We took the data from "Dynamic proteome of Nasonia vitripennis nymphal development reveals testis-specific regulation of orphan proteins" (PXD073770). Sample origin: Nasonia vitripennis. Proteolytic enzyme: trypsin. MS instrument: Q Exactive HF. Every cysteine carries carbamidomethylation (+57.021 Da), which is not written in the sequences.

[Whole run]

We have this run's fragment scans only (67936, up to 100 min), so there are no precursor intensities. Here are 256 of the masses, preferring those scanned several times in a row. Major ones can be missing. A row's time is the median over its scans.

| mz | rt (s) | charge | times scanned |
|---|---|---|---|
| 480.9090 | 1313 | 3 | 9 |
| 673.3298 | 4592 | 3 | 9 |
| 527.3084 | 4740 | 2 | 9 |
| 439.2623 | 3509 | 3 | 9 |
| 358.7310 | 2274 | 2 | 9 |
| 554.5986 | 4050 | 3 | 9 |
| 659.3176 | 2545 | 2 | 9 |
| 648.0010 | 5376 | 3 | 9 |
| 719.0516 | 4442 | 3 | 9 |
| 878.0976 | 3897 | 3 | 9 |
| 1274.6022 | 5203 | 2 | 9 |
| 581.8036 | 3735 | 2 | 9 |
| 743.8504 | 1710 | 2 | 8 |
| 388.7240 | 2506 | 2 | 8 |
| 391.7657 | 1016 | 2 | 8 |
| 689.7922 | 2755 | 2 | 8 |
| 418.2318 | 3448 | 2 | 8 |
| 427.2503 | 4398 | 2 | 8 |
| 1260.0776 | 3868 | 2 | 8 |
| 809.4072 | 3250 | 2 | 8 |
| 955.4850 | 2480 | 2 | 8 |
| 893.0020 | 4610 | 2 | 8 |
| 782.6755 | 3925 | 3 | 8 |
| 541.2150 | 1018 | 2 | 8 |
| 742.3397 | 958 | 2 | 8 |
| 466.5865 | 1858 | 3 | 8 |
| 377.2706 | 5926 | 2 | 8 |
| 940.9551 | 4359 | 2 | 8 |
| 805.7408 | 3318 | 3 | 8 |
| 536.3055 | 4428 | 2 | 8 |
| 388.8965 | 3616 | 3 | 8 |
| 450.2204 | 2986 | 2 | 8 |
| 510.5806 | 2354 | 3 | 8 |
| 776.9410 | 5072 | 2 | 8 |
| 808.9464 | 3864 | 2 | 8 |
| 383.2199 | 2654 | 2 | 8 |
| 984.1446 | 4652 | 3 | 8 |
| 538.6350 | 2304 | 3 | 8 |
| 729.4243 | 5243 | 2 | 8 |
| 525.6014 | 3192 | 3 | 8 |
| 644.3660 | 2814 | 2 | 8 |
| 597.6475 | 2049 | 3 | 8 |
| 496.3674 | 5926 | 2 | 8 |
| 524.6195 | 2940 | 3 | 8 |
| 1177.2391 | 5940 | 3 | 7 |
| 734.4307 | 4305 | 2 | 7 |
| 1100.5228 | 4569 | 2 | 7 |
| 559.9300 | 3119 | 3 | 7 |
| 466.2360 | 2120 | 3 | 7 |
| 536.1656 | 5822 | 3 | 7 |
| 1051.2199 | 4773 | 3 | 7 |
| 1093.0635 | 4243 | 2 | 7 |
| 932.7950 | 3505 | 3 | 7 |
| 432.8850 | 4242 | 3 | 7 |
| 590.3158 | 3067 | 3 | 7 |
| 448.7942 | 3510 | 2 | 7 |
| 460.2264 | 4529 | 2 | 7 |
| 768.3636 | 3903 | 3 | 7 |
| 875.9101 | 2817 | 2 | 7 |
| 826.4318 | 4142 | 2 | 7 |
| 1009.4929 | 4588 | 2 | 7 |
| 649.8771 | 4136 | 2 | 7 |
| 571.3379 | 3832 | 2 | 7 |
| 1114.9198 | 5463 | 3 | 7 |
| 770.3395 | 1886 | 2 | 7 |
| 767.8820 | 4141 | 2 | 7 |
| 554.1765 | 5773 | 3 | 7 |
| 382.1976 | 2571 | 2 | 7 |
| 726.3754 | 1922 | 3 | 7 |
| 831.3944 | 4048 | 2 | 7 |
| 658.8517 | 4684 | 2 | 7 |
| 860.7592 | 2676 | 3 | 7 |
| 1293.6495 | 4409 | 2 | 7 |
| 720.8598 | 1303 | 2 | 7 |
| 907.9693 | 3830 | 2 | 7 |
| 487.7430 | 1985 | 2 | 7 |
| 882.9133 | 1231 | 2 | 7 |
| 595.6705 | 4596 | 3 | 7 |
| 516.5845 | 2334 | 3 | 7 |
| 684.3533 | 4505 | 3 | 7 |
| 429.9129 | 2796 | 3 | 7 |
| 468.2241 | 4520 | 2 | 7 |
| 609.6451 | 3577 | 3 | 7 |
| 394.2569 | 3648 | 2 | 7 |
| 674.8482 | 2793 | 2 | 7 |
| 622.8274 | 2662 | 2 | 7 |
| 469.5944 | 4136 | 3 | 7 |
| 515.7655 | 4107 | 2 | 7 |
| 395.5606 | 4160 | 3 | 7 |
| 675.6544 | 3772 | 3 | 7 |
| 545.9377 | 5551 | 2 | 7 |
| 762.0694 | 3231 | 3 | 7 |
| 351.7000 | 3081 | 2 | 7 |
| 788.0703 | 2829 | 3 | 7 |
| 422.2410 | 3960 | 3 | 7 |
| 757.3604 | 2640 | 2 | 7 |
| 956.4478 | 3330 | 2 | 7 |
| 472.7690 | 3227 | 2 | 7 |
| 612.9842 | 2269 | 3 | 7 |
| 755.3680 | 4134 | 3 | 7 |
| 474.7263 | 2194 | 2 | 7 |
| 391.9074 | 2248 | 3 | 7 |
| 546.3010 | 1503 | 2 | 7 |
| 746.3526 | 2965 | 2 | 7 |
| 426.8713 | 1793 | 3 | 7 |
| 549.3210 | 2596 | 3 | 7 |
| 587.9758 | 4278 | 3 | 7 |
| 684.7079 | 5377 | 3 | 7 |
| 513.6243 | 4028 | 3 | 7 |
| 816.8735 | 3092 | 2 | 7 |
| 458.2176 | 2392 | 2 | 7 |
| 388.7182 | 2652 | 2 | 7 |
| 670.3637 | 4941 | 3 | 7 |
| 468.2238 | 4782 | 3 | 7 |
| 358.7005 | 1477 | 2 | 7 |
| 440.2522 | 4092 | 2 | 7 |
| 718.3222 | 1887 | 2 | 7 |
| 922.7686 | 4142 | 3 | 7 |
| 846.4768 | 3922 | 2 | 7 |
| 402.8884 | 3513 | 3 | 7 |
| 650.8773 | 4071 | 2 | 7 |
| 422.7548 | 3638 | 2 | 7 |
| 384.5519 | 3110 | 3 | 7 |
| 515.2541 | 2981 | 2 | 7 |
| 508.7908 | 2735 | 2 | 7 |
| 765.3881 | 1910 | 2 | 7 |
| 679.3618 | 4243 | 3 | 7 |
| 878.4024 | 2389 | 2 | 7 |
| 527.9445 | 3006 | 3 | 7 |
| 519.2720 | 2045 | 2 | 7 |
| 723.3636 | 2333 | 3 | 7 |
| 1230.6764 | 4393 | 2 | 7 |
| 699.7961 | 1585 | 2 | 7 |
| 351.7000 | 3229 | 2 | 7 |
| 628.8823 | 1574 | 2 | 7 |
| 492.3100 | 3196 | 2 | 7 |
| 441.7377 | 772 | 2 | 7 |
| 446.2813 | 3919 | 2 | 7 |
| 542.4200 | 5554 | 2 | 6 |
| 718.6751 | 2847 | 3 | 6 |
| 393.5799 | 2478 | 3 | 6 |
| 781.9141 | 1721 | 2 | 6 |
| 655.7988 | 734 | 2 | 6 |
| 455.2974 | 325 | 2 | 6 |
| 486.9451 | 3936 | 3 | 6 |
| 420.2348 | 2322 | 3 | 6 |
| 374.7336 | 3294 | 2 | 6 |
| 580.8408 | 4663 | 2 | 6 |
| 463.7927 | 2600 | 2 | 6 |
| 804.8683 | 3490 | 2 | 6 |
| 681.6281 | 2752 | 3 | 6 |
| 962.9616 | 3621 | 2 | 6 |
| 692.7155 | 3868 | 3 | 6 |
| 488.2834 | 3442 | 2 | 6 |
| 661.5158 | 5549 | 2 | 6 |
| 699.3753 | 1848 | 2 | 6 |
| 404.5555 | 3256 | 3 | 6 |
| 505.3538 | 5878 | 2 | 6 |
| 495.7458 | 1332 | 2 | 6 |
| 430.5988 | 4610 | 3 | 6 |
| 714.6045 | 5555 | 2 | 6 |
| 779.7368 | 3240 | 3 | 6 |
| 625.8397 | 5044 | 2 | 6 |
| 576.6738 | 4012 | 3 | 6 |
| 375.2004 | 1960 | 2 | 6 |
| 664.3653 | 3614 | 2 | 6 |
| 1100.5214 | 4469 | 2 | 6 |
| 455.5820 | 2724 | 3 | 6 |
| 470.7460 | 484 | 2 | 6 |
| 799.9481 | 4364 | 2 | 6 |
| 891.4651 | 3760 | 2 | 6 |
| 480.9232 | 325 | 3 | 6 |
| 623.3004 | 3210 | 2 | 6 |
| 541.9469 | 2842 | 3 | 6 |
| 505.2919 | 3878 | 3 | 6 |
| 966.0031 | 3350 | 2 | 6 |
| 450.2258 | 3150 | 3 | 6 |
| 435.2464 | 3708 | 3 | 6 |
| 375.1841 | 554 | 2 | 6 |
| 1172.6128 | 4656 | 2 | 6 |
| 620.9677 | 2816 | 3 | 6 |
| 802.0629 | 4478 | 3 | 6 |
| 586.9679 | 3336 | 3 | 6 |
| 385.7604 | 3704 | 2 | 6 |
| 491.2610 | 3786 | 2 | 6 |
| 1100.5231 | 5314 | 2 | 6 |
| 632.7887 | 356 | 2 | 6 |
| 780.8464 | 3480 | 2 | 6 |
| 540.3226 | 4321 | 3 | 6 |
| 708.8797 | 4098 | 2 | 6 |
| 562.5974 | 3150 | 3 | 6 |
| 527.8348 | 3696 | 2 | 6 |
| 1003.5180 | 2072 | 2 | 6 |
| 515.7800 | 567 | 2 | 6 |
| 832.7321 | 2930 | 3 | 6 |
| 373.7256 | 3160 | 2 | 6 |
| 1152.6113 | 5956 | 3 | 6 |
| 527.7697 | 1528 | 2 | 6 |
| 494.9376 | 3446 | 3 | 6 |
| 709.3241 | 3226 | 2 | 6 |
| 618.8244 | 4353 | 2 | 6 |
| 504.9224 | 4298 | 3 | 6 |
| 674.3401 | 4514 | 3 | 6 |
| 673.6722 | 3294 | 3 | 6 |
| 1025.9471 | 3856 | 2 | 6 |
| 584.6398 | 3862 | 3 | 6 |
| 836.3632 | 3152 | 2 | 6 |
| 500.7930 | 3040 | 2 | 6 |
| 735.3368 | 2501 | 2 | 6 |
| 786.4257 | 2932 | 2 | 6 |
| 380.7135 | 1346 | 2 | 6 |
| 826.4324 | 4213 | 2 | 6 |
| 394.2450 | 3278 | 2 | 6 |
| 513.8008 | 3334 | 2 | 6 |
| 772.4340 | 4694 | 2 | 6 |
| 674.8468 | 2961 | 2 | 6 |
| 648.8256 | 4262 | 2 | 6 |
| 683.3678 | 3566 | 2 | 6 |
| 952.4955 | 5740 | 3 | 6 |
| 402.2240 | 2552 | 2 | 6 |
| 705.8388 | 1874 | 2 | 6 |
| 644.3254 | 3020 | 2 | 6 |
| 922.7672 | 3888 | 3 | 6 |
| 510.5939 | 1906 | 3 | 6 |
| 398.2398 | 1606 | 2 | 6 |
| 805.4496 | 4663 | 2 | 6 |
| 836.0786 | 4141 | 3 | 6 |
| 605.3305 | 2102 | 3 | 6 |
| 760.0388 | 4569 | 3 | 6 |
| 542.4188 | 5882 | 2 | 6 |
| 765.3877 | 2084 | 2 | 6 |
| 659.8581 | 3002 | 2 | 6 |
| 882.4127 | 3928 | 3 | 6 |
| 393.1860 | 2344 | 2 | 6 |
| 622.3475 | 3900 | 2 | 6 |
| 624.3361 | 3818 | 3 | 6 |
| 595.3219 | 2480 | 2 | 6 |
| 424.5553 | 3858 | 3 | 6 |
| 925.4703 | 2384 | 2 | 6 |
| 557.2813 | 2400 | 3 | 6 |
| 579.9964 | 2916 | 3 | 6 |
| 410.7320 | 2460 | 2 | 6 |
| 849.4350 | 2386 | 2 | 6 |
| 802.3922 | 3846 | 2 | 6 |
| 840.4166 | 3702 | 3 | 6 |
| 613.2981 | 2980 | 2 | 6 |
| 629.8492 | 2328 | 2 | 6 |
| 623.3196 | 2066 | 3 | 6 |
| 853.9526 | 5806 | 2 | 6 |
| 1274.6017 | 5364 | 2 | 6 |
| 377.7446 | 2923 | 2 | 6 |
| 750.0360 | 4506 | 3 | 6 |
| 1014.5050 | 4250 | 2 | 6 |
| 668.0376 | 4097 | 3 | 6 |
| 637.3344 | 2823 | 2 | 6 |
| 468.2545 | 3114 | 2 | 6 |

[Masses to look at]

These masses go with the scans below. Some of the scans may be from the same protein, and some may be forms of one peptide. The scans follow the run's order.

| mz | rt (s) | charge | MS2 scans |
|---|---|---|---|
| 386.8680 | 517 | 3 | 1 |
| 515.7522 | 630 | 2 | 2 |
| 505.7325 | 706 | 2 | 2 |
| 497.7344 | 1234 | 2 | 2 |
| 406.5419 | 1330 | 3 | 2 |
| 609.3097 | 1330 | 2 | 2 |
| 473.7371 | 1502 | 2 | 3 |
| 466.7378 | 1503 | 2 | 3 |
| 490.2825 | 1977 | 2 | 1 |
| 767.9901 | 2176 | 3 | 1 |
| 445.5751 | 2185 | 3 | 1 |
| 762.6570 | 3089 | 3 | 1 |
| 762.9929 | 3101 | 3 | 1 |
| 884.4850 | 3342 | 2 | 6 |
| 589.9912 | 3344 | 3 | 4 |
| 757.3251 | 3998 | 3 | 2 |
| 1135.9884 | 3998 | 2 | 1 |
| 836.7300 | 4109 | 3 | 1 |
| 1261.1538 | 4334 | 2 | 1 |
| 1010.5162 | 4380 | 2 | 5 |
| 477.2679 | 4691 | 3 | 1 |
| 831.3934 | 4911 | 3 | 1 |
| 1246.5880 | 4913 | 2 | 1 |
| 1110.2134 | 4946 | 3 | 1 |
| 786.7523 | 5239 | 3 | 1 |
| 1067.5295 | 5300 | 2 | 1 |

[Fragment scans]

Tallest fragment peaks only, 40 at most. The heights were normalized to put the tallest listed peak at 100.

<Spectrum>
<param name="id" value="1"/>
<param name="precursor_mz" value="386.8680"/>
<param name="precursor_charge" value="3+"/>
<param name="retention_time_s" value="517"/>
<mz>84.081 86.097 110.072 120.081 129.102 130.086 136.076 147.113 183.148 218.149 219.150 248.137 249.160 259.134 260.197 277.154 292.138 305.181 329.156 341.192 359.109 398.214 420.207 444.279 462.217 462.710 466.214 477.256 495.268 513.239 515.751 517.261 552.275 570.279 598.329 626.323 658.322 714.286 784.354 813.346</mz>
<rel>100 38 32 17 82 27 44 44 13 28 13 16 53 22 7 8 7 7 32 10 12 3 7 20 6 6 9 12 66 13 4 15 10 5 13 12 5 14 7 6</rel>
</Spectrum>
Marked peaks:
immonium K-NH3 84.081
immonium H 110.072
immonium F 120.081
y1-H2O 129.102
y1-NH3 130.086
y1 147.113
y2 218.149
y4 462.217
b8-NH3++ 462.710
y8++ 466.214
y9++ 515.751
y7 784.354
Proposed sequence: KVFANHEDAK [confident, 99%]

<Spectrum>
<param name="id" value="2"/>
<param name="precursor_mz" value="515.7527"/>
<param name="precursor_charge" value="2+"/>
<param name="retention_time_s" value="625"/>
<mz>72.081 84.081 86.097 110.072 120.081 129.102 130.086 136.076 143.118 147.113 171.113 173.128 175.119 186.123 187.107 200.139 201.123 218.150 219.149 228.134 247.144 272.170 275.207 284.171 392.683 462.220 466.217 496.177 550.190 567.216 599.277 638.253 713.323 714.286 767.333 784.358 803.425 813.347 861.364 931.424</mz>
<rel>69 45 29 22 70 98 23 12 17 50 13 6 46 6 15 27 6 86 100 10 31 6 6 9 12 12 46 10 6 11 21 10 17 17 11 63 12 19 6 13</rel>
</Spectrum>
Relative to scan 1, the neutral mass is about 128.09 Da lighter. Shared peaks include that scan's y1, y2, y4, y7 and y8++.
Marked peaks:
immonium V 72.081
immonium K-NH3 84.081
immonium H 110.072
immonium F 120.081
y1-H2O 129.102
y1-NH3 130.086
y1 147.113
y2-H2O 200.139
y2-NH3 201.123
y2 218.150
a2 219.149
b2 247.144
y7++ 392.683
y4 462.220
y8++ 466.217
internal NHED 496.177
y5 599.277
y6 713.323
y7-NH3 767.333
y7 784.358
b7 813.347
y8 931.424
Proposed sequence: VFANHEDAK [confident, 99%]

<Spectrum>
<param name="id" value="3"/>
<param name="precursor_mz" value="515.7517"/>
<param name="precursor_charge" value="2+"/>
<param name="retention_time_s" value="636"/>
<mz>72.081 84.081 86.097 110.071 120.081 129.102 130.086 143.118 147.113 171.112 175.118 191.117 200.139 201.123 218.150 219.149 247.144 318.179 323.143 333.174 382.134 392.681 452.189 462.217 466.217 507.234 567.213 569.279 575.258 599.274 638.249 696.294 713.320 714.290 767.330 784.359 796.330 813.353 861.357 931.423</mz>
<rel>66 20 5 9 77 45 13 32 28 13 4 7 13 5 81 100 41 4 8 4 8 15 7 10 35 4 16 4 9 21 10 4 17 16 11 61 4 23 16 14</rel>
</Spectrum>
The same precursor as scan 2 and at about the same time. Recurring here: that scan's y2, y4, y5, y6, y7, y7++, y8 and y8++.
Marked peaks:
immonium V 72.081
immonium K-NH3 84.081
immonium H 110.071
immonium F 120.081
y1-H2O 129.102
y1-NH3 130.086
y1 147.113
y2-H2O 200.139
y2-NH3 201.123
y2 218.150
a2 219.149
b2 247.144
b3 318.179
internal ANH 323.143
y3 333.174
internal HED 382.134
y7++ 392.681
internal ANHE 452.189
y4 462.217
y8++ 466.217
parent-NH3++ 507.234
b5 569.279
y5 599.274
y6-NH3 696.294
y6 713.320
y7-NH3 767.330
y7 784.359
b7-NH3 796.330
b7 813.353
y8 931.423
Proposed sequence: VFANHEDAK [confident, 99%]

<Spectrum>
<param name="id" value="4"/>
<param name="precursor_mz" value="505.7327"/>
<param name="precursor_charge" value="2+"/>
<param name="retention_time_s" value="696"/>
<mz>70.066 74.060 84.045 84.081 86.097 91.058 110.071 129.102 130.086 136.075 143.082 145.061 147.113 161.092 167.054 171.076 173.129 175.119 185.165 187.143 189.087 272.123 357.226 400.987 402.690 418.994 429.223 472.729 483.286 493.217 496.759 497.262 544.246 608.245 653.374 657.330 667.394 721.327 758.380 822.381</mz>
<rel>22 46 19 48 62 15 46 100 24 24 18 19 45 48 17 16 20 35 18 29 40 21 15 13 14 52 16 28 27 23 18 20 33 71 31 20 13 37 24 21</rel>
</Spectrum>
Marked peaks:
a1 74.060
immonium L/I 86.097
a2 161.092
b2-H2O 171.076
y1 175.119
b2 189.087
b3-H2O 272.123
y7-H2O++ 402.690
y4-CH4SO 429.223
y4 493.217
y5-CH4SO 544.246
y5 608.245
y6-CH4SO 657.330
y6 721.327
y7-CH4SO 758.380
y7 822.381
Proposed sequence: TSTLDNGM(ox)R [confident, 99%]

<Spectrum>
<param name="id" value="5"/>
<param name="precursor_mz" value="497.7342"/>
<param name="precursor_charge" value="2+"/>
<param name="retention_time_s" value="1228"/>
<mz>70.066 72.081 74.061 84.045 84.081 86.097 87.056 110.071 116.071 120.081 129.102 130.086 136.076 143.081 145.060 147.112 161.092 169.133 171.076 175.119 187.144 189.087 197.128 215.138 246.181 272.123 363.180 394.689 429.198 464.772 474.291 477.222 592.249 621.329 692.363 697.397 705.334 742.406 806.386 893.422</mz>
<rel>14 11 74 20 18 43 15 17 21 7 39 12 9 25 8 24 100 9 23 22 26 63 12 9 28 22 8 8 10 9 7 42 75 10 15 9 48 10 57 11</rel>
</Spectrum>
Compared with scan 4, this peptide measures about 16.00 Da lighter. Shared peaks include scan 4's b2 and y1. Moved by the same mass: scan 4's y4 to 477.222, y5 to 592.249, y6 to 705.334, y7 to 806.386.
Marked peaks:
a1 74.061
immonium L/I 86.097
immonium N 87.056
a2 161.092
b2-H2O 171.076
y1 175.119
internal TL-CO 187.144
b2 189.087
internal TL-H2O 197.128
internal TL 215.138
b3-H2O 272.123
y3 363.180
y7-H2O++ 394.689
y4 477.222
y5 592.249
y6 705.334
y7 806.386
Proposed sequence: TSTLDNGMR [confident, 99%]

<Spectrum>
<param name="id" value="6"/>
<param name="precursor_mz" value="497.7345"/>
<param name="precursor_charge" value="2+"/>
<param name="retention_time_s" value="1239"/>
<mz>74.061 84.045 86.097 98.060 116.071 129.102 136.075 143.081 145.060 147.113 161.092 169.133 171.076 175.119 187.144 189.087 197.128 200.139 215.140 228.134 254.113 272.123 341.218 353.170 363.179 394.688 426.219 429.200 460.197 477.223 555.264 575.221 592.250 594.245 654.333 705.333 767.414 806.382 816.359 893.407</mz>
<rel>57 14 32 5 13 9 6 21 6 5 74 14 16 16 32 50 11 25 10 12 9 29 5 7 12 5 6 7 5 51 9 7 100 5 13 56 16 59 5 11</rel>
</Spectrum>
Same precursor as scan 5 and at about the same time. Shared peaks include scan 5's b2, y1, y3, y4, y5, y6 and y7.
Marked peaks:
a1 74.061
immonium L/I 86.097
a2 161.092
b2-H2O 171.076
y1 175.119
internal TL-CO 187.144
b2 189.087
internal TL-H2O 197.128
internal TL 215.140
b3-H2O 272.123
y6++ 353.170
y3 363.179
y7-H2O++ 394.688
y4-NH3 460.197
y4 477.223
y5-NH3 575.221
y5 592.250
y6 705.333
y7 806.382
y8 893.407
Proposed sequence: TSTLDNGMR [confident, 99%]
Probable second peptide in the scan: NLLVEHGGR [z=2] - b2 228.134, b3 341.218, y4 426.219, y5 555.264, y6 654.333, y7 767.414

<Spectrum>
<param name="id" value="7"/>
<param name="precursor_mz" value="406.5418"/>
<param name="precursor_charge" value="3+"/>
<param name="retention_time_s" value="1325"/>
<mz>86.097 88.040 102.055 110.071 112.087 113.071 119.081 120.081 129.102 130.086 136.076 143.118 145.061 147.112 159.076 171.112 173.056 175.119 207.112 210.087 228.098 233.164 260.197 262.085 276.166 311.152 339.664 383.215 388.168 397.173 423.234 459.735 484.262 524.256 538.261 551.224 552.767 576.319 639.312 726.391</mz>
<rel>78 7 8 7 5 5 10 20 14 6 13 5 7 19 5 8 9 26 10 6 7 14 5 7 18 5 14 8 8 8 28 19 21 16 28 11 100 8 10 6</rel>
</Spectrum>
Marked peaks:
immonium L/I 86.097
immonium E 102.055
immonium R-NH3 112.087
a2 143.118
b2 171.112
y1 175.119
y7++ 459.735
y8++ 524.256
y9++ 552.767
Proposed sequence: LGESEIERER [fairly confident, 90%]

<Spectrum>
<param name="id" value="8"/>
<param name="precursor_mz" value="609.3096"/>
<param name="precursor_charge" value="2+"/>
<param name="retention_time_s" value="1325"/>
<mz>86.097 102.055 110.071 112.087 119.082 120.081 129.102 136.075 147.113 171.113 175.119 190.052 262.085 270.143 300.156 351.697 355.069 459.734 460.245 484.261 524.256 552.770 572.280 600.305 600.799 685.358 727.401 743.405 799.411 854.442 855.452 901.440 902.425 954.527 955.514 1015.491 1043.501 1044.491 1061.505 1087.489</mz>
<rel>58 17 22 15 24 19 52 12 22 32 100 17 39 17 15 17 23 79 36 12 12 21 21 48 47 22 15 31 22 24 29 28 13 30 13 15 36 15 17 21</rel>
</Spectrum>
Same neutral mass as scan 7, at another charge and at about the same time. The peaks in common include that scan's b2, y1, y7++, y8++ and y9++.
Marked peaks:
immonium L/I 86.097
immonium E 102.055
immonium R-NH3 112.087
b2 171.113
y1 175.119
b3 300.156
y5++ 351.697
y7++ 459.734
y8++ 524.256
y9++ 552.770
y4-NH3 572.280
parent-H2O++ 600.305
parent-NH3++ 600.799
y5-NH3 685.358
y7-NH3 901.440
b9 1043.501
y9-NH3 1087.489
Proposed sequence: LGESEIERER [confident, 99%]

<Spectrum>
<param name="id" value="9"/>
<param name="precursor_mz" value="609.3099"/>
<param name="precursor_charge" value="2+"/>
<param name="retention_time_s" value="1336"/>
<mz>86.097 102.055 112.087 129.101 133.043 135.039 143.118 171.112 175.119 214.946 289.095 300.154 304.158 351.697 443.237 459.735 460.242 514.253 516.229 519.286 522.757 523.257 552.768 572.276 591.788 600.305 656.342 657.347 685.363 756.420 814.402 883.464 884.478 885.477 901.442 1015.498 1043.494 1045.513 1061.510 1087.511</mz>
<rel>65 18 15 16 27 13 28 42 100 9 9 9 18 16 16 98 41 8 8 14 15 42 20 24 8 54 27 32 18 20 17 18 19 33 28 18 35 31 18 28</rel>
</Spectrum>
Same precursor as scan 8 and at about the same time. The peaks in common include scan 8's b2, b3, b9, y1, y5++, y7++ and y9++.
Marked peaks:
immonium L/I 86.097
immonium E 102.055
immonium R-NH3 112.087
a2 143.118
b2 171.112
y1 175.119
b3 300.154
y2 304.158
y5++ 351.697
y3-NH3 443.237
y7++ 459.735
b5 516.229
y9++ 552.768
y4-NH3 572.276
parent-H2O++ 600.305
y5-NH3 685.363
y6-NH3 814.402
y7-NH3 901.442
a9 1015.498
b9 1043.494
y9-NH3 1087.511
Proposed sequence: LGESEIERER [confident, 99%]

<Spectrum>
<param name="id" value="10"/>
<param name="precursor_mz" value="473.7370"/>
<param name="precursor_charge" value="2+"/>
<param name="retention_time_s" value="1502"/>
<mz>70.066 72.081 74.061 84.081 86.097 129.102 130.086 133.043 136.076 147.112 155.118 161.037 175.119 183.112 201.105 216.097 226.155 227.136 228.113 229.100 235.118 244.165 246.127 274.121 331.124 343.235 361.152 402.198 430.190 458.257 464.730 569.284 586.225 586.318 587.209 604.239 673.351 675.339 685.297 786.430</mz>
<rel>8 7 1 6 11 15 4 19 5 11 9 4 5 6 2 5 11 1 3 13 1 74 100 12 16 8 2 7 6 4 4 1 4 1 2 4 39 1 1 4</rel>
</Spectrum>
Marked peaks:
immonium P 70.066
immonium V 72.081
immonium K-NH3 84.081
immonium L/I 86.097
y1-H2O 129.102
y1-NH3 130.086
a1 133.043
y1 147.112
internal SQ 216.097
y2-H2O 226.155
y2-NH3 227.136
y2 244.165
a2 246.127
b2 274.121
internal SQD 331.124
y3 343.235
b3 361.152
internal SQDV 430.190
y4 458.257
parent-H2O++ 464.730
y5-NH3 569.284
b5-H2O 586.225
y5 586.318
b5-NH3 587.209
b5 604.239
y6 673.351
b6-H2O 685.297
y7 786.430
Proposed sequence: CLSQDVPK [confident, 99%]

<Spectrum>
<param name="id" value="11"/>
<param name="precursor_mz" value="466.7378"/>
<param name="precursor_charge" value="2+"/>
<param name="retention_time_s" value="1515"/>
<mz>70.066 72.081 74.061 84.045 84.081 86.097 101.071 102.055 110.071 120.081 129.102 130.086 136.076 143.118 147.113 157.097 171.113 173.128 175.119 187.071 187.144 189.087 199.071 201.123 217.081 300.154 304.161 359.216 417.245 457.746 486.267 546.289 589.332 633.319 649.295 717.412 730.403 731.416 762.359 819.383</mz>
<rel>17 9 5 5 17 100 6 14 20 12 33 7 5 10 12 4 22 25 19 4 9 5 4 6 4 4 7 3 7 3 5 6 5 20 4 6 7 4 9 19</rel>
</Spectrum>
Relative to scan 8, this peptide measures about 285.14 Da lighter. The peaks in common include scan 8's b2, b3 and y1.
Marked peaks:
immonium E-H2O 84.045
immonium L/I 86.097
immonium E 102.055
a2 143.118
b2 171.113
y1 175.119
internal GE 187.071
internal ES-CO 189.087
internal ES-H2O 199.071
internal ES 217.081
b3 300.154
y2 304.161
y3 417.245
y4 546.289
y5 633.319
y6 762.359
y7 819.383
Proposed sequence: LGESEIER [confident, 99%]

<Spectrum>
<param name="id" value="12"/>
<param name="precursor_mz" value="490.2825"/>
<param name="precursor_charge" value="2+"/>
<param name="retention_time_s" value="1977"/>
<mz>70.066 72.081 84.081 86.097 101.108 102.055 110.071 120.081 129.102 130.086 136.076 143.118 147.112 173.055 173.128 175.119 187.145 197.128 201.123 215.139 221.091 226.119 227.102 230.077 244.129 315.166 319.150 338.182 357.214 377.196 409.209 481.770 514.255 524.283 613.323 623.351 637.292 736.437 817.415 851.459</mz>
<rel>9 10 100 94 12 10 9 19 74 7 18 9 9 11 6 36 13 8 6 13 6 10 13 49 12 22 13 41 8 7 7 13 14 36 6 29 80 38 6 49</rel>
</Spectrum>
Marked peaks:
immonium V 72.081
immonium K-NH3 84.081
immonium L/I 86.097
a1 101.108
immonium Y 136.076
y1 175.119
b2-H2O 226.119
b2-NH3 227.102
b2 244.129
b3 357.214
parent-NH3++ 481.770
y4 524.283
y5 623.351
y6 736.437
y7 851.459
Proposed sequence: KDLVSYVR [confident, 99%]

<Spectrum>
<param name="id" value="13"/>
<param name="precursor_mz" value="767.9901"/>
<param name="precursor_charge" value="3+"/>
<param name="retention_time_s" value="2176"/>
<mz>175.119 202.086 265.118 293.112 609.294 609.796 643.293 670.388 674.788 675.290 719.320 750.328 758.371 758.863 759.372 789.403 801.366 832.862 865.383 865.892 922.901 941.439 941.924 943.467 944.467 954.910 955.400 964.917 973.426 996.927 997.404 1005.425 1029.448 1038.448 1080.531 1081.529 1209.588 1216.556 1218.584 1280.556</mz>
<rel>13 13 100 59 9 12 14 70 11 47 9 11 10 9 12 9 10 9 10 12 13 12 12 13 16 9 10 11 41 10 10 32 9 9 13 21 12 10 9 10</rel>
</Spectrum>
Marked peaks:
a2 265.118
b2 293.112
y14++ 832.862
y16-CH4SO++ 922.901
y16++ 954.910
y17-CH4SO++ 973.426
y17-NH3++ 996.927
y17++ 1005.425
y10-CH4SO 1216.556
y10 1280.556
Proposed sequence: YETDENNGVAHFM(ox)EHM(ox)AFK [tentative, 60%]

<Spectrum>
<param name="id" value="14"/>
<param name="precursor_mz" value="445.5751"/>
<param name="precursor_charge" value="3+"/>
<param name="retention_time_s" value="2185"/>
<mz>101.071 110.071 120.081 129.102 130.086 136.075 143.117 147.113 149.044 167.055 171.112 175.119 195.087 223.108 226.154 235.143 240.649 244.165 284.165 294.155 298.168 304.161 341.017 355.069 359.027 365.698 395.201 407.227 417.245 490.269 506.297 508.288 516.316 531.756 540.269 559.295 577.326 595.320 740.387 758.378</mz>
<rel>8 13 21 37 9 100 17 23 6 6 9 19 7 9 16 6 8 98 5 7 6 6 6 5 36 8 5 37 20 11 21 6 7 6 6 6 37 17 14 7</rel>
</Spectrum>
Marked peaks:
immonium H 110.071
a2 129.102
y1-NH3 130.086
immonium Y 136.075
internal AV-CO 143.117
y1 147.113
internal AV 171.112
internal GH 195.087
y2-H2O 226.154
y2 244.165
b3 294.155
b6++ 298.168
b4 395.201
y3 407.227
b5-H2O 490.269
y4 506.297
b5 508.288
y5 577.326
b6 595.320
y6 740.387
b7 758.378
Proposed sequence: VGHTLSYAVYPK [confident, 99%]

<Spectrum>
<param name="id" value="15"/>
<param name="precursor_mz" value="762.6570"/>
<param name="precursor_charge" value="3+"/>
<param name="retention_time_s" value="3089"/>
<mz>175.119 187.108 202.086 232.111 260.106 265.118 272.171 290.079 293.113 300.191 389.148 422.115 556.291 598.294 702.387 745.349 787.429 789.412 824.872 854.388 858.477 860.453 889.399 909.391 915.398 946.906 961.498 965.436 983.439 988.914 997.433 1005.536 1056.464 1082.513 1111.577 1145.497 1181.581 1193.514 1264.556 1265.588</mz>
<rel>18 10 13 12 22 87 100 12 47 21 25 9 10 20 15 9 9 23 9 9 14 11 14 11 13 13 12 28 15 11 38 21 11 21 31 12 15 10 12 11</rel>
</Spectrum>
Marked peaks:
a2 265.118
b2 293.113
y14++ 824.872
y15++ 889.399
y7 909.391
y16++ 946.906
y17-CH4SO++ 965.436
y17-NH3++ 988.914
y17++ 997.433
y8 1056.464
y9 1193.514
y10 1264.556
Proposed sequence: YETDENNGVAHFMEHM(ox)AFK [tentative, 50%]; or YETDENNGVAHFM(ox)EHMAFK [tentative, 40%]
Too few site-determining ions to place the modification firmly.

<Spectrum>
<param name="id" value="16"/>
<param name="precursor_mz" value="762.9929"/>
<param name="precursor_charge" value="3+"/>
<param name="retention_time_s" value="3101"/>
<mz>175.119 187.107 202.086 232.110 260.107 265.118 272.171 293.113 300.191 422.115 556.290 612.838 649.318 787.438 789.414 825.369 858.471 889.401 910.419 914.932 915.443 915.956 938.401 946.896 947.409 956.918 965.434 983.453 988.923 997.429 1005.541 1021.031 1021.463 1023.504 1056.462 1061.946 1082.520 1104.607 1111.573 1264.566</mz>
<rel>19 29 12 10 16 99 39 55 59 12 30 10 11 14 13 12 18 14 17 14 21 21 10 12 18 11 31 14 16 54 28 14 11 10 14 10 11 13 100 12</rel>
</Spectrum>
Marked peaks:
a2 265.118
b2 293.113
y5 649.318
y15++ 889.401
y16-NH3++ 938.401
y16++ 946.896
y17-CH4SO++ 965.434
y17-NH3++ 988.923
y17++ 997.429
y8 1056.462
y18++ 1061.946
y10 1264.566
Proposed sequence: YETDENNGVAHFMEHM(ox)AFK picked at isotope +1 [leaning, 80%]; or YETDENNGVAHFM(ox)EHMAFK picked at isotope +1 [doubtful, 10%]
Too few site-determining ions to place the modification firmly.

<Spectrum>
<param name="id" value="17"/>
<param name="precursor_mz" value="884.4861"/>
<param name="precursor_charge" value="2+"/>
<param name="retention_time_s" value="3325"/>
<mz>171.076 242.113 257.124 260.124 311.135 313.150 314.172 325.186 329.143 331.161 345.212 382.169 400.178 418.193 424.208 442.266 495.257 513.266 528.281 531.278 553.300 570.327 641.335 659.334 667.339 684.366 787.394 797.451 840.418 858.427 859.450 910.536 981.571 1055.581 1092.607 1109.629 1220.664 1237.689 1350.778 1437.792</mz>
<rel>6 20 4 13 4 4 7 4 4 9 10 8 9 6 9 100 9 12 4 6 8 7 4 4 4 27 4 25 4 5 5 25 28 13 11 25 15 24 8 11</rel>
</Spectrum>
Marked peaks:
b2-H2O 171.076
b3-H2O 242.113
internal QQ 257.124
b3 260.124
b4-H2O 313.150
b4 331.161
y3 345.212
b5-H2O 400.178
b5 418.193
y4 442.266
b6-H2O 513.266
b6 531.278
y5-NH3 553.300
y5 570.327
b7 659.334
y6-NH3 667.339
y6 684.366
b8 787.394
y7 797.451
b9-H2O 840.418
b9 858.427
y8 910.536
y9 981.571
y10-NH3 1092.607
y10 1109.629
y11-NH3 1220.664
y11 1237.689
y12 1350.778
y13 1437.792
Proposed sequence: STAASLQQALINQPPTK [confident, 99%]

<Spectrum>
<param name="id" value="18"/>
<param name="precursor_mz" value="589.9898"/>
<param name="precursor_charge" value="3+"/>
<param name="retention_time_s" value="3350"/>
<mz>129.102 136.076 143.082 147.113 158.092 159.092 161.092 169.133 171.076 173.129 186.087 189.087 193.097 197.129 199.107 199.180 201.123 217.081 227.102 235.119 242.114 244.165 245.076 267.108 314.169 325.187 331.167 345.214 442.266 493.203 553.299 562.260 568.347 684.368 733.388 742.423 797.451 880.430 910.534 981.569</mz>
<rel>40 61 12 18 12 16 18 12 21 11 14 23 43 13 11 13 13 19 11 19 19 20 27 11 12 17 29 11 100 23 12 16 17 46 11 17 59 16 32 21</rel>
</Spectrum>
Same neutral mass as scan 17, in a different charge state and at about the same time. Shared peaks include scan 17's y3, y4, y6, y7, y8 and y9.
Marked peaks:
y1-H2O 129.102
internal AA 143.082
y1 147.113
a2 161.092
b2-H2O 171.076
internal SL-CO 173.129
b2 189.087
internal PT 199.107
internal SL 201.123
b3-H2O 242.114
y3 345.214
y4 442.266
y5-NH3 553.299
y6 684.368
y7 797.451
y8 910.534
y9 981.569
Proposed sequence: STAASLQQALINQPPTK [confident, 99%]

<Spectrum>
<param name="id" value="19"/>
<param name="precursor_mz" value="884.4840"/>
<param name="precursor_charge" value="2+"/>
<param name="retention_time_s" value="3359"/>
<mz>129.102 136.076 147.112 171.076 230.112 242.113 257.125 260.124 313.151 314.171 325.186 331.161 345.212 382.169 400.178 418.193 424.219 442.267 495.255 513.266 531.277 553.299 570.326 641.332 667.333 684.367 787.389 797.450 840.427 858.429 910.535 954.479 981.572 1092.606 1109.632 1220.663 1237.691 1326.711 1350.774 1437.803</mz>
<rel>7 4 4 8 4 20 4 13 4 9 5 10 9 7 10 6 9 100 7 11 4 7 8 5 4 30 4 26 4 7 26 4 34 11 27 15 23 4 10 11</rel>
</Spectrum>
The same precursor as scan 17. Recurring here: that scan's y6, y7, y8, y9, y10, y11, y12 and y13.
Marked peaks:
y1-H2O 129.102
y1 147.112
b2-H2O 171.076
internal AAS 230.112
b3-H2O 242.113
internal QQ 257.125
b3 260.124
b4-H2O 313.151
b4 331.161
y3 345.212
b5-H2O 400.178
b5 418.193
internal QPPT 424.219
y4 442.267
b6-H2O 513.266
b6 531.277
y5-NH3 553.299
y5 570.326
y6 684.367
b8 787.389
y7 797.450
b9-H2O 840.427
b9 858.429
y8 910.535
b10-NH3 954.479
y9 981.572
y10-NH3 1092.606
y10 1109.632
y11-NH3 1220.663
y11 1237.691
b13 1326.711
y12 1350.774
y13 1437.803
Proposed sequence: STAASLQQALINQPPTK [confident, 99%]

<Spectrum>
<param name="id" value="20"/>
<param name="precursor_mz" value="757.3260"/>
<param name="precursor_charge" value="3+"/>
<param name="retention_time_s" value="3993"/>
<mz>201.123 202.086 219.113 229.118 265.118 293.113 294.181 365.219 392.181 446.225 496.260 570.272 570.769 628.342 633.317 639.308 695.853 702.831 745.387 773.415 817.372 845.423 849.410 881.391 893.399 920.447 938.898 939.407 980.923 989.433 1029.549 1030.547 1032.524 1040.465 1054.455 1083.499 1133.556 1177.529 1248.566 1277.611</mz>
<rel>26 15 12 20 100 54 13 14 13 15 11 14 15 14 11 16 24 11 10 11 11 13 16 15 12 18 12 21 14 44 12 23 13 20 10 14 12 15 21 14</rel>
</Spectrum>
Marked peaks:
internal AF 219.113
a2 265.118
b2 293.113
y2 294.181
y3 365.219
y4 496.260
y5 633.317
y12++ 702.831
y15++ 881.391
y7 893.399
y16++ 938.898
y16++ M+1 939.407
y17-NH3++ 980.923
y17++ 989.433
y8 1040.465
y9 1177.529
y10 1248.566
Proposed sequence: YETDENNGVAHFMEHMAFK [confident, 99%]

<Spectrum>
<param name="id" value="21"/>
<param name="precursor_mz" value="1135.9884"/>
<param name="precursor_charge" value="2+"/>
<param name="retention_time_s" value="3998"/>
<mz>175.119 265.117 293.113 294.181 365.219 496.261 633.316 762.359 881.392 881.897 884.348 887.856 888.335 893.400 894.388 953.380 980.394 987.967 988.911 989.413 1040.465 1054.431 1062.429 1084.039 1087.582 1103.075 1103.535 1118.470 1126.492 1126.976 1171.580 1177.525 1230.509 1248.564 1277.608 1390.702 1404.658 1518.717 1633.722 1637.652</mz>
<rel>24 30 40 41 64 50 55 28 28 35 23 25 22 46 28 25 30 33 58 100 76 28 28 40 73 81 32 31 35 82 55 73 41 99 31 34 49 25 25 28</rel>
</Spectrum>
Marked peaks:
a2 265.117
b2 293.113
y2 294.181
y3 365.219
y4 496.261
y5 633.316
y6 762.359
y15++ 881.392
y15++ M+1 881.897
b15++ 887.856
y7 893.400
b16++ 953.380
b17-NH3++ 980.394
b17++ 988.911
b17++ M+1 989.413
y8 1040.465
b18++ 1062.429
parent-H2O++ 1126.492
parent-NH3++ 1126.976
y9 1177.525
b11 1230.509
y10 1248.564
y12 1404.658
y13 1518.717
b14 1637.652
Proposed sequence: YETDENNGVAHFMEHMAFK picked at isotope +1 [confident, 99%]

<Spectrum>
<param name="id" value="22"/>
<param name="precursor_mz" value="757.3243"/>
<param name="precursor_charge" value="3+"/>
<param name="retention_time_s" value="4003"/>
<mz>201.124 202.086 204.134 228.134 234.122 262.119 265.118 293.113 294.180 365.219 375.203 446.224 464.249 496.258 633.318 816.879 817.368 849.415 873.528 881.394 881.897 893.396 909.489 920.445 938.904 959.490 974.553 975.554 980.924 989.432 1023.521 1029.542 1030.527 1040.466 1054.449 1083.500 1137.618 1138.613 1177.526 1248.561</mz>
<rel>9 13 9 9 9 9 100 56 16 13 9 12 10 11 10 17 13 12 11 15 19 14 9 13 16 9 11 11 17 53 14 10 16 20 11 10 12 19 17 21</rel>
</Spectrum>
The same precursor as scan 20 and at about the same time. The peaks in common include scan 20's y5, y7, y8, y9, y10, y15++, y16++ and y17++.
Marked peaks:
internal GVA 228.134
a2 265.118
b2 293.113
y2 294.180
y3 365.219
y4 496.258
y5 633.318
y14++ 816.879
y15++ 881.394
y15++ M+1 881.897
y7 893.396
y16++ 938.904
y17-NH3++ 980.924
y17++ 989.432
y8 1040.466
y9 1177.526
y10 1248.561
Proposed sequence: YETDENNGVAHFMEHMAFK [confident, 99%]

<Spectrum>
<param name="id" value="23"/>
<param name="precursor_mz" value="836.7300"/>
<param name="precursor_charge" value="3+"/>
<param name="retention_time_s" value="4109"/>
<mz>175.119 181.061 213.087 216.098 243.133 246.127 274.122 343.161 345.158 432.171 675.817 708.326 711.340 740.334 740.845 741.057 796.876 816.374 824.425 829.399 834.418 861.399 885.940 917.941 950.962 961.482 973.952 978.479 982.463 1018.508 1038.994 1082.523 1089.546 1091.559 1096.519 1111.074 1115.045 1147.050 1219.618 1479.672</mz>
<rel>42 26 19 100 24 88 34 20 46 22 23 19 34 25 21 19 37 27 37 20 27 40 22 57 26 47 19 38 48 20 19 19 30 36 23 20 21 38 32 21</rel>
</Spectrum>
Marked peaks:
y1 175.119
b2 216.098
internal LE 243.133
b4 432.171
y12++ 675.817
y6 711.340
y13++ 740.334
y14++ 796.876
y7 824.425
y15-CH4SO++ 829.399
y15++ 861.399
y16-CH4SO++ 885.940
y16++ 917.941
y8 961.482
y17-NH3++ 973.952
y17++ 982.463
y18++ 1038.994
y10 1089.546
y19++ 1096.519
y20-CH4SO++ 1115.045
y20++ 1147.050
y13 1479.672
Proposed sequence: SQTDLELEIENM(ox)GAHLNAYTSR [confident, 99%]

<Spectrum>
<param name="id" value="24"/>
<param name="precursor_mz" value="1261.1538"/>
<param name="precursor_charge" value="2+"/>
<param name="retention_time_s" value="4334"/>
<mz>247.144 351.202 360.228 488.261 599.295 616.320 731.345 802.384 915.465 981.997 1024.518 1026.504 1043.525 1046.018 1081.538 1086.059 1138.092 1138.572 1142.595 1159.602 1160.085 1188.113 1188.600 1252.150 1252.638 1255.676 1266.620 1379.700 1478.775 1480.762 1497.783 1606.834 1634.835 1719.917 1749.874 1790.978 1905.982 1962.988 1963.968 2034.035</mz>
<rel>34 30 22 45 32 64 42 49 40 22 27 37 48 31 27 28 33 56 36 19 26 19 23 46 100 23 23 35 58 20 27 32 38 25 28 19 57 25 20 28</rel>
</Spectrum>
Marked peaks:
b2 247.144
y3 351.202
b3 360.228
y4 488.261
y5-NH3 599.295
y5 616.320
y6 731.345
y7 802.384
y8 915.465
y18++ 981.997
b11 1024.518
y9-NH3 1026.504
y9 1043.525
y20++ 1046.018
y21++ 1081.538
b21++ 1086.059
y22++ 1138.092
b12 1138.572
y10 1142.595
b22++ 1159.602
b23++ 1188.113
parent-H2O++ 1252.150
parent-NH3++ 1252.638
y11 1255.676
b13 1266.620
b14 1379.700
b15 1478.775
y13-NH3 1480.762
y13 1497.783
b16 1606.834
y14 1634.835
b17 1719.917
y15 1749.874
b18 1790.978
b19 1905.982
y18 1962.988
b20 2034.035
Proposed sequence: FVLAGAGGVDHNQLVQLADQHFGK [confident, 99%]

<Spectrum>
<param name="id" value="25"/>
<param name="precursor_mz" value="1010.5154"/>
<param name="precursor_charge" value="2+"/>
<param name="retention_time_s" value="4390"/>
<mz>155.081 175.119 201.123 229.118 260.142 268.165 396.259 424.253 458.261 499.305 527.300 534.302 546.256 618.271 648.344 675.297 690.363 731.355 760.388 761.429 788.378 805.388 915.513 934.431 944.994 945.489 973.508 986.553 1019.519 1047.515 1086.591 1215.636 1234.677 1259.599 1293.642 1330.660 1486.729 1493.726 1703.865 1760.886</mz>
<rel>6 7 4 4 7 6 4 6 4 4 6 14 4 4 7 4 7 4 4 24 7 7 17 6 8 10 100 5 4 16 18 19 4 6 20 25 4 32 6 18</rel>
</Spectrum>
Marked peaks:
internal GP 155.081
y1 175.119
internal DL-CO 201.123
internal DL 229.118
b2 260.142
internal GPI 268.165
internal KGPI 396.259
internal LNPV 424.253
a5 499.305
b5 527.300
y4 534.302
internal PIYDE 618.271
y5 648.344
b6 690.363
internal PIYDEI 731.355
y6 761.429
b7 805.388
b8 934.431
y16++ 944.994
y16++ M+1 945.489
y8 973.508
a9 1019.519
b9 1047.515
y9 1086.591
y10 1215.636
b11 1259.599
y11 1330.660
b13 1486.729
y12 1493.726
y14 1703.865
y15 1760.886
Proposed sequence: MKGPIYDEIPDLNPVYR [confident, 99%]

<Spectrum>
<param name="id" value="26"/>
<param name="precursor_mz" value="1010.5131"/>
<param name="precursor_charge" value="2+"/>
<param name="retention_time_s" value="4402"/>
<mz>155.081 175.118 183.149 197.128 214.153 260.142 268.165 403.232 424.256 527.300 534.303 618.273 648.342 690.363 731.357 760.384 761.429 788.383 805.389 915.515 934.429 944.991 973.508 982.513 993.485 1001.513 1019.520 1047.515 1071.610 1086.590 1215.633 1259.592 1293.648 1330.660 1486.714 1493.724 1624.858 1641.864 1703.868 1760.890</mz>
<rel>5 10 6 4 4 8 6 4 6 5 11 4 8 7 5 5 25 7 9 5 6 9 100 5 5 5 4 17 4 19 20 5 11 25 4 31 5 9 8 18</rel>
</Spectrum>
Same precursor as scan 25 and at about the same time. Shared peaks include scan 25's y8, y9, y10, y11, y12, y14, y15 and y16++.
Marked peaks:
internal GP 155.081
y1 175.118
internal PV 197.128
b2 260.142
internal GPI 268.165
internal LNPV 424.256
b5 527.300
y4 534.303
internal PIYDE 618.273
y5 648.342
b6 690.363
internal PIYDEI 731.357
y6 761.429
b7 805.389
b8 934.429
y16++ 944.991
y8 973.508
parent-H2O++ 1001.513
a9 1019.520
b9 1047.515
y9 1086.590
y10 1215.633
b11 1259.592
y11 1330.660
b13 1486.714
y12 1493.724
y14 1703.868
y15 1760.890
Proposed sequence: MKGPIYDEIPDLNPVYR [confident, 99%]

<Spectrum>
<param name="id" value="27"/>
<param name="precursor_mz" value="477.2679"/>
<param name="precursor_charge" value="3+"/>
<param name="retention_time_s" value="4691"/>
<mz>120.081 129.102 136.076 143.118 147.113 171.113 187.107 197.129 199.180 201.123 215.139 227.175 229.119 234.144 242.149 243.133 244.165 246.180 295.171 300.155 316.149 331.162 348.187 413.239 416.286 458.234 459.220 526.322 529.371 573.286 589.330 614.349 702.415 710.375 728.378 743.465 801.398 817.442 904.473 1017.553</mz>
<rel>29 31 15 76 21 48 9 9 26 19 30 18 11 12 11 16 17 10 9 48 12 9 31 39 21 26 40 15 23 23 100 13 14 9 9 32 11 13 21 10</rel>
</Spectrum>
Marked peaks:
y1-H2O 129.102
a2 143.118
y1 147.113
b2 171.113
internal IL-CO 199.180
internal LS 201.123
internal EI-CO 215.139
internal IL 227.175
internal VE 229.119
y2 234.144
internal IQ 242.149
internal EI 243.133
y5++ 295.171
b3 300.155
internal LSD 316.149
y3-NH3 331.162
y3 348.187
b4 413.239
y4-H2O 458.234
y4-NH3 459.220
b5 526.322
y5 589.330
y6 702.415
b7-H2O 710.375
b7 728.378
y7 817.442
y8 904.473
y9 1017.553
Proposed sequence: AVEILSDIIQNSK [confident, 99%]
Probable second peptide in the scan: SKDELIDVLGIVK [z=3] - y2 246.180, y4 416.286, y5 529.371, b5 573.286, y7 743.465, b7 801.398

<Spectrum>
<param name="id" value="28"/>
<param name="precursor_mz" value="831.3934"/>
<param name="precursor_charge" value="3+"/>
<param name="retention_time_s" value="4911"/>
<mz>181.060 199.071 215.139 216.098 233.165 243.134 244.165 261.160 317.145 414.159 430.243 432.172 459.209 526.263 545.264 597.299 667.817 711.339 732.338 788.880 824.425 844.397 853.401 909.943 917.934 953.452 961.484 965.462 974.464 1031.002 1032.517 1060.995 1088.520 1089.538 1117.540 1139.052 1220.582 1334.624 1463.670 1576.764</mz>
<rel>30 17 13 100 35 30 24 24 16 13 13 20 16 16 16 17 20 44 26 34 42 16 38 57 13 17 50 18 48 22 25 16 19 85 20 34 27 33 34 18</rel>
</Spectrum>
Against scan 23, the neutral mass is about 16.01 Da lighter. The peaks in common include that scan's b2, b4, y6, y7, y8 and y10. Moved by the same mass, divided by the ion's charge: scan 23's y12++ to 667.817, y13 to 1463.670, y13++ to 732.338, y14++ to 788.880, y15++ to 853.401.
Marked peaks:
b2-NH3 199.071
internal LE-CO 215.139
b2 216.098
internal LE 243.134
b3 317.145
b4-H2O 414.159
b4 432.172
internal TDLE 459.209
y4 526.263
y5 597.299
y12++ 667.817
y6 711.339
y13++ 732.338
y14++ 788.880
y7 824.425
y15-H2O++ 844.397
y15++ 853.401
y16++ 909.943
y8 961.484
y17-H2O++ 965.462
y17++ 974.464
y18++ 1031.002
y9 1032.517
y19++ 1088.520
y10 1089.538
y20++ 1139.052
y11 1220.582
y12 1334.624
y13 1463.670
y14 1576.764
Proposed sequence: SQTDLELEIENMGAHLNAYTSR [confident, 99%]

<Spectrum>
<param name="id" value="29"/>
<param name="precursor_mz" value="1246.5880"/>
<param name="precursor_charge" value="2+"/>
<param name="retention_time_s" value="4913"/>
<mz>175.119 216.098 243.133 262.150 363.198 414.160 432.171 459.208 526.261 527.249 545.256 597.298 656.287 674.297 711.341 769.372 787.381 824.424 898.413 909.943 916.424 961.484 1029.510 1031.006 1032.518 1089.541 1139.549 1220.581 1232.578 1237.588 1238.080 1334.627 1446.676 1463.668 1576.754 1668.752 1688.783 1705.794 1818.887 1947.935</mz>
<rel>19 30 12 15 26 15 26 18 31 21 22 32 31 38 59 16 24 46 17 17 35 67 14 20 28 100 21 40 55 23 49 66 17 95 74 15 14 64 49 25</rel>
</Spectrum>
Same neutral mass as scan 28, in a different charge state and at about the same time. Shared peaks include scan 28's y9, y10, y11, y12, y13, y14, y16++ and y18++.
Marked peaks:
y1 175.119
b2 216.098
internal LE 243.133
y2 262.150
y3 363.198
b4-H2O 414.160
b4 432.171
internal TDLE 459.208
y4 526.261
b5-H2O 527.249
b5 545.256
y5 597.298
b6-H2O 656.287
b6 674.297
y6 711.341
b7-H2O 769.372
b7 787.381
y7 824.424
b8-H2O 898.413
y16++ 909.943
b8 916.424
y8 961.484
b9 1029.510
y18++ 1031.006
y9 1032.518
y10 1089.541
y11 1220.581
parent-H2O++ 1237.588
parent-NH3++ 1238.080
y12 1334.627
y13 1463.668
y14 1576.754
b15 1668.752
y15 1705.794
y16 1818.887
y17 1947.935
Proposed sequence: SQTDLELEIENMGAHLNAYTSR [confident, 99%]

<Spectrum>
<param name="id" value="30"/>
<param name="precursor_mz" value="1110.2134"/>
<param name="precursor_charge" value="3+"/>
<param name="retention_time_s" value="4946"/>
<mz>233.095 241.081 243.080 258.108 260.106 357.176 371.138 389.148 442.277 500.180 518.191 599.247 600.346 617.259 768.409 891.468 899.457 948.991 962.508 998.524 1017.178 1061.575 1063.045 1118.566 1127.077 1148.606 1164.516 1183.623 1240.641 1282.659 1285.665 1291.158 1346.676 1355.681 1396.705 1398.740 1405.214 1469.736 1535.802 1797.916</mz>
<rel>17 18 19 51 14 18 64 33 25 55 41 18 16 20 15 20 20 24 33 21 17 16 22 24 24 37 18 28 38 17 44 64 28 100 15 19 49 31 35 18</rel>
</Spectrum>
Marked peaks:
a2 233.095
b2-H2O 243.080
internal QE 258.108
internal MQ 260.106
internal QEV 357.176
b3-H2O 371.138
b3 389.148
y4 442.277
b4-H2O 500.180
b4 518.191
b5-H2O 599.247
y6 600.346
b5 617.259
y14++ 768.409
y8 891.468
y16++ 899.457
y17++ 948.991
y9 962.508
y18++ 998.524
y10 1061.575
y19++ 1063.045
y20-NH3++ 1118.566
y20++ 1127.077
y11 1148.606
y21++ 1183.623
y22++ 1240.641
y23-NH3++ 1282.659
y12 1285.665
y23++ 1291.158
y24-H2O++ 1346.676
y24++ 1355.681
y25-NH3++ 1396.705
y13 1398.740
y25++ 1405.214
y26++ 1469.736
y14 1535.802
y16 1797.916
Proposed sequence: EMQEVETNLQEVVFDHLHSVAYQGTPLGR picked at isotope +2 [confident, 99%]

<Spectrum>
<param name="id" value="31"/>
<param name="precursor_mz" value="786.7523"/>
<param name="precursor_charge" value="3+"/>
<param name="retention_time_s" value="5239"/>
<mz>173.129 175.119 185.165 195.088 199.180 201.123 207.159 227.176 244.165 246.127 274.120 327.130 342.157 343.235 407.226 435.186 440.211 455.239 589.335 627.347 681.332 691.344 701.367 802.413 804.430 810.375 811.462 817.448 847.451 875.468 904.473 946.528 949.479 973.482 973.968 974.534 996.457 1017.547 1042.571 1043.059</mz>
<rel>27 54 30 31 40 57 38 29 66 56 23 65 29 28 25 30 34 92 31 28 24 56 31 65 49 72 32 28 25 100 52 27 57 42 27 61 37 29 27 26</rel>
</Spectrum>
Marked peaks:
a2 246.127
b2 274.120
y5 589.335
y7 817.448
y8 904.473
y9 1017.547
y19++ 1042.571
Proposed sequence: CLSQDVPKAVEILSDIIQNSK picked at isotope +1 [leaning, 80%]

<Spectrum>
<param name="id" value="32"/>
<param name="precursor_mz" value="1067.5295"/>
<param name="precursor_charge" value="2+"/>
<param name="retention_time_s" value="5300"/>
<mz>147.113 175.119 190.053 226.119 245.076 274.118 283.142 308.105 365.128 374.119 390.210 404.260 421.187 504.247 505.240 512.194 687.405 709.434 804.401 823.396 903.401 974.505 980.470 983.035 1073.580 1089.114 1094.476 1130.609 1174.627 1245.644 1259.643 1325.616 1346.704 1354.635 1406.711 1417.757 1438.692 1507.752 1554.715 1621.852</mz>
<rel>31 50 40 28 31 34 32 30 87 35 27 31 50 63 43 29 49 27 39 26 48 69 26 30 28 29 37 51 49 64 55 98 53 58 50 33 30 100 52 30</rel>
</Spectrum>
Marked peaks:
y1 175.119
y4 390.210
y5 505.240
y7 804.401
y9 974.505
y10 1073.580
y11 1174.627
y12 1245.644
y13 1346.704
y14 1417.757
Proposed sequence: VASEDSGAATATVGLWIDAGSR [fairly confident, 90%]
Probable second peptide in the scan: GFCFITFESEQVANELLK [z=2] - y1 147.113, b3 365.128, b4 512.194, y6 687.405, y10 1130.609, y11 1259.643, y12 1406.711

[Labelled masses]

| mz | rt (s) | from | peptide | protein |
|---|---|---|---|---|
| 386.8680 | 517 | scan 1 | KVFANHEDAK | Microsomal glutathione S-transferase 1 (A0A7M6UP51) |
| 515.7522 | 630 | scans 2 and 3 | VFANHEDAK | Microsomal glutathione S-transferase 1 (A0A7M6UP51) |
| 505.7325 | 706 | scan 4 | TSTLDNGM(ox)R | Mitochondrial-processing peptidase subunit beta (A0A7M6UG10) |
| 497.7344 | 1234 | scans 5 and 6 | TSTLDNGMR | Mitochondrial-processing peptidase subunit beta (A0A7M6UG10) |
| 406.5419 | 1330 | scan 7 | LGESEIERER | Mitochondrial-processing peptidase subunit beta (A0A7M6UG10) |
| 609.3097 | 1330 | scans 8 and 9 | LGESEIERER | Mitochondrial-processing peptidase subunit beta (A0A7M6UG10) |
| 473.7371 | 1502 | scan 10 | CLSQDVPK | Mitochondrial-processing peptidase subunit beta (A0A7M6UG10) |
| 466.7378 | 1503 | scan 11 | LGESEIER | Mitochondrial-processing peptidase subunit beta (A0A7M6UG10) |
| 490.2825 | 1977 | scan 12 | KDLVSYVR | Mitochondrial-processing peptidase subunit beta (A0A7M6UG10) |
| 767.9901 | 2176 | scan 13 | YETDENNGVAHFM(ox)EHM(ox)AFK (uncertain) | Mitochondrial-processing peptidase subunit beta (A0A7M6UG10), if the peptide is right |
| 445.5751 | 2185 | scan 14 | VGHTLSYAVYPK | Microsomal glutathione S-transferase 1 (A0A7M6UP51) |
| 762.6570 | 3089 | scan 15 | YETDENNGVAHFMEHM(ox)AFK (site uncertain) | Mitochondrial-processing peptidase subunit beta (A0A7M6UG10) |
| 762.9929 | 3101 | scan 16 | YETDENNGVAHFMEHM(ox)AFK picked at isotope +1 (site uncertain) | Mitochondrial-processing peptidase subunit beta (A0A7M6UG10) |
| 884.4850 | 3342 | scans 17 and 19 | STAASLQQALINQPPTK | Mitochondrial-processing peptidase subunit beta (A0A7M6UG10) |
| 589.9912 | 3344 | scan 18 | STAASLQQALINQPPTK | Mitochondrial-processing peptidase subunit beta (A0A7M6UG10) |
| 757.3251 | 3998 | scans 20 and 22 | YETDENNGVAHFMEHMAFK | Mitochondrial-processing peptidase subunit beta (A0A7M6UG10) |
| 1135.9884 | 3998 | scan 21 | YETDENNGVAHFMEHMAFK picked at isotope +1 | Mitochondrial-processing peptidase subunit beta (A0A7M6UG10) |
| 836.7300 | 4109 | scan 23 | SQTDLELEIENM(ox)GAHLNAYTSR | Mitochondrial-processing peptidase subunit beta (A0A7M6UG10) |
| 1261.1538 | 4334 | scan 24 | FVLAGAGGVDHNQLVQLADQHFGK | Mitochondrial-processing peptidase subunit beta (A0A7M6UG10) |
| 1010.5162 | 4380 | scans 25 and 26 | MKGPIYDEIPDLNPVYR | Mitochondrial-processing peptidase subunit beta (A0A7M6UG10) |
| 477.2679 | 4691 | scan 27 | AVEILSDIIQNSK | Mitochondrial-processing peptidase subunit beta (A0A7M6UG10) |
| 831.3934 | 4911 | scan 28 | SQTDLELEIENMGAHLNAYTSR | Mitochondrial-processing peptidase subunit beta (A0A7M6UG10) |
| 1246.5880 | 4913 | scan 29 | SQTDLELEIENMGAHLNAYTSR | Mitochondrial-processing peptidase subunit beta (A0A7M6UG10) |
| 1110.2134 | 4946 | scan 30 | EMQEVETNLQEVVFDHLHSVAYQGTPLGR picked at isotope +2 | Mitochondrial-processing peptidase subunit beta (A0A7M6UG10) |
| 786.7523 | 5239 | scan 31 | CLSQDVPKAVEILSDIIQNSK picked at isotope +1 (uncertain) | Mitochondrial-processing peptidase subunit beta (A0A7M6UG10), if the peptide is right |
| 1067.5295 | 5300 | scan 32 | VASEDSGAATATVGLWIDAGSR | Mitochondrial-processing peptidase subunit beta (A0A7M6UG10) |

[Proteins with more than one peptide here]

- Scans 1, 2, 3 and 14: 3 peptides of Microsomal glutathione S-transferase 1 (100115825, A0A7M6UP51). These scans cover residues 38-47 and 107-118 of its 145 residues.
- Scans 4, 5, 6, 7, 8, 9, 10, 11, 12, 15, 16, 17, 18, 19, 20, 21, 22, 23, 24, 25, 26, 27, 28, 29, 30 and 32: 13 peptides of Mitochondrial-processing peptidase subunit beta (100115333, A0A7M6UG10). These scans cover residues 30-96, 102-123, 132-162, 168-196, 211-218 and 226-266 of its 477 residues. Scans 13 and 31 may belong here too.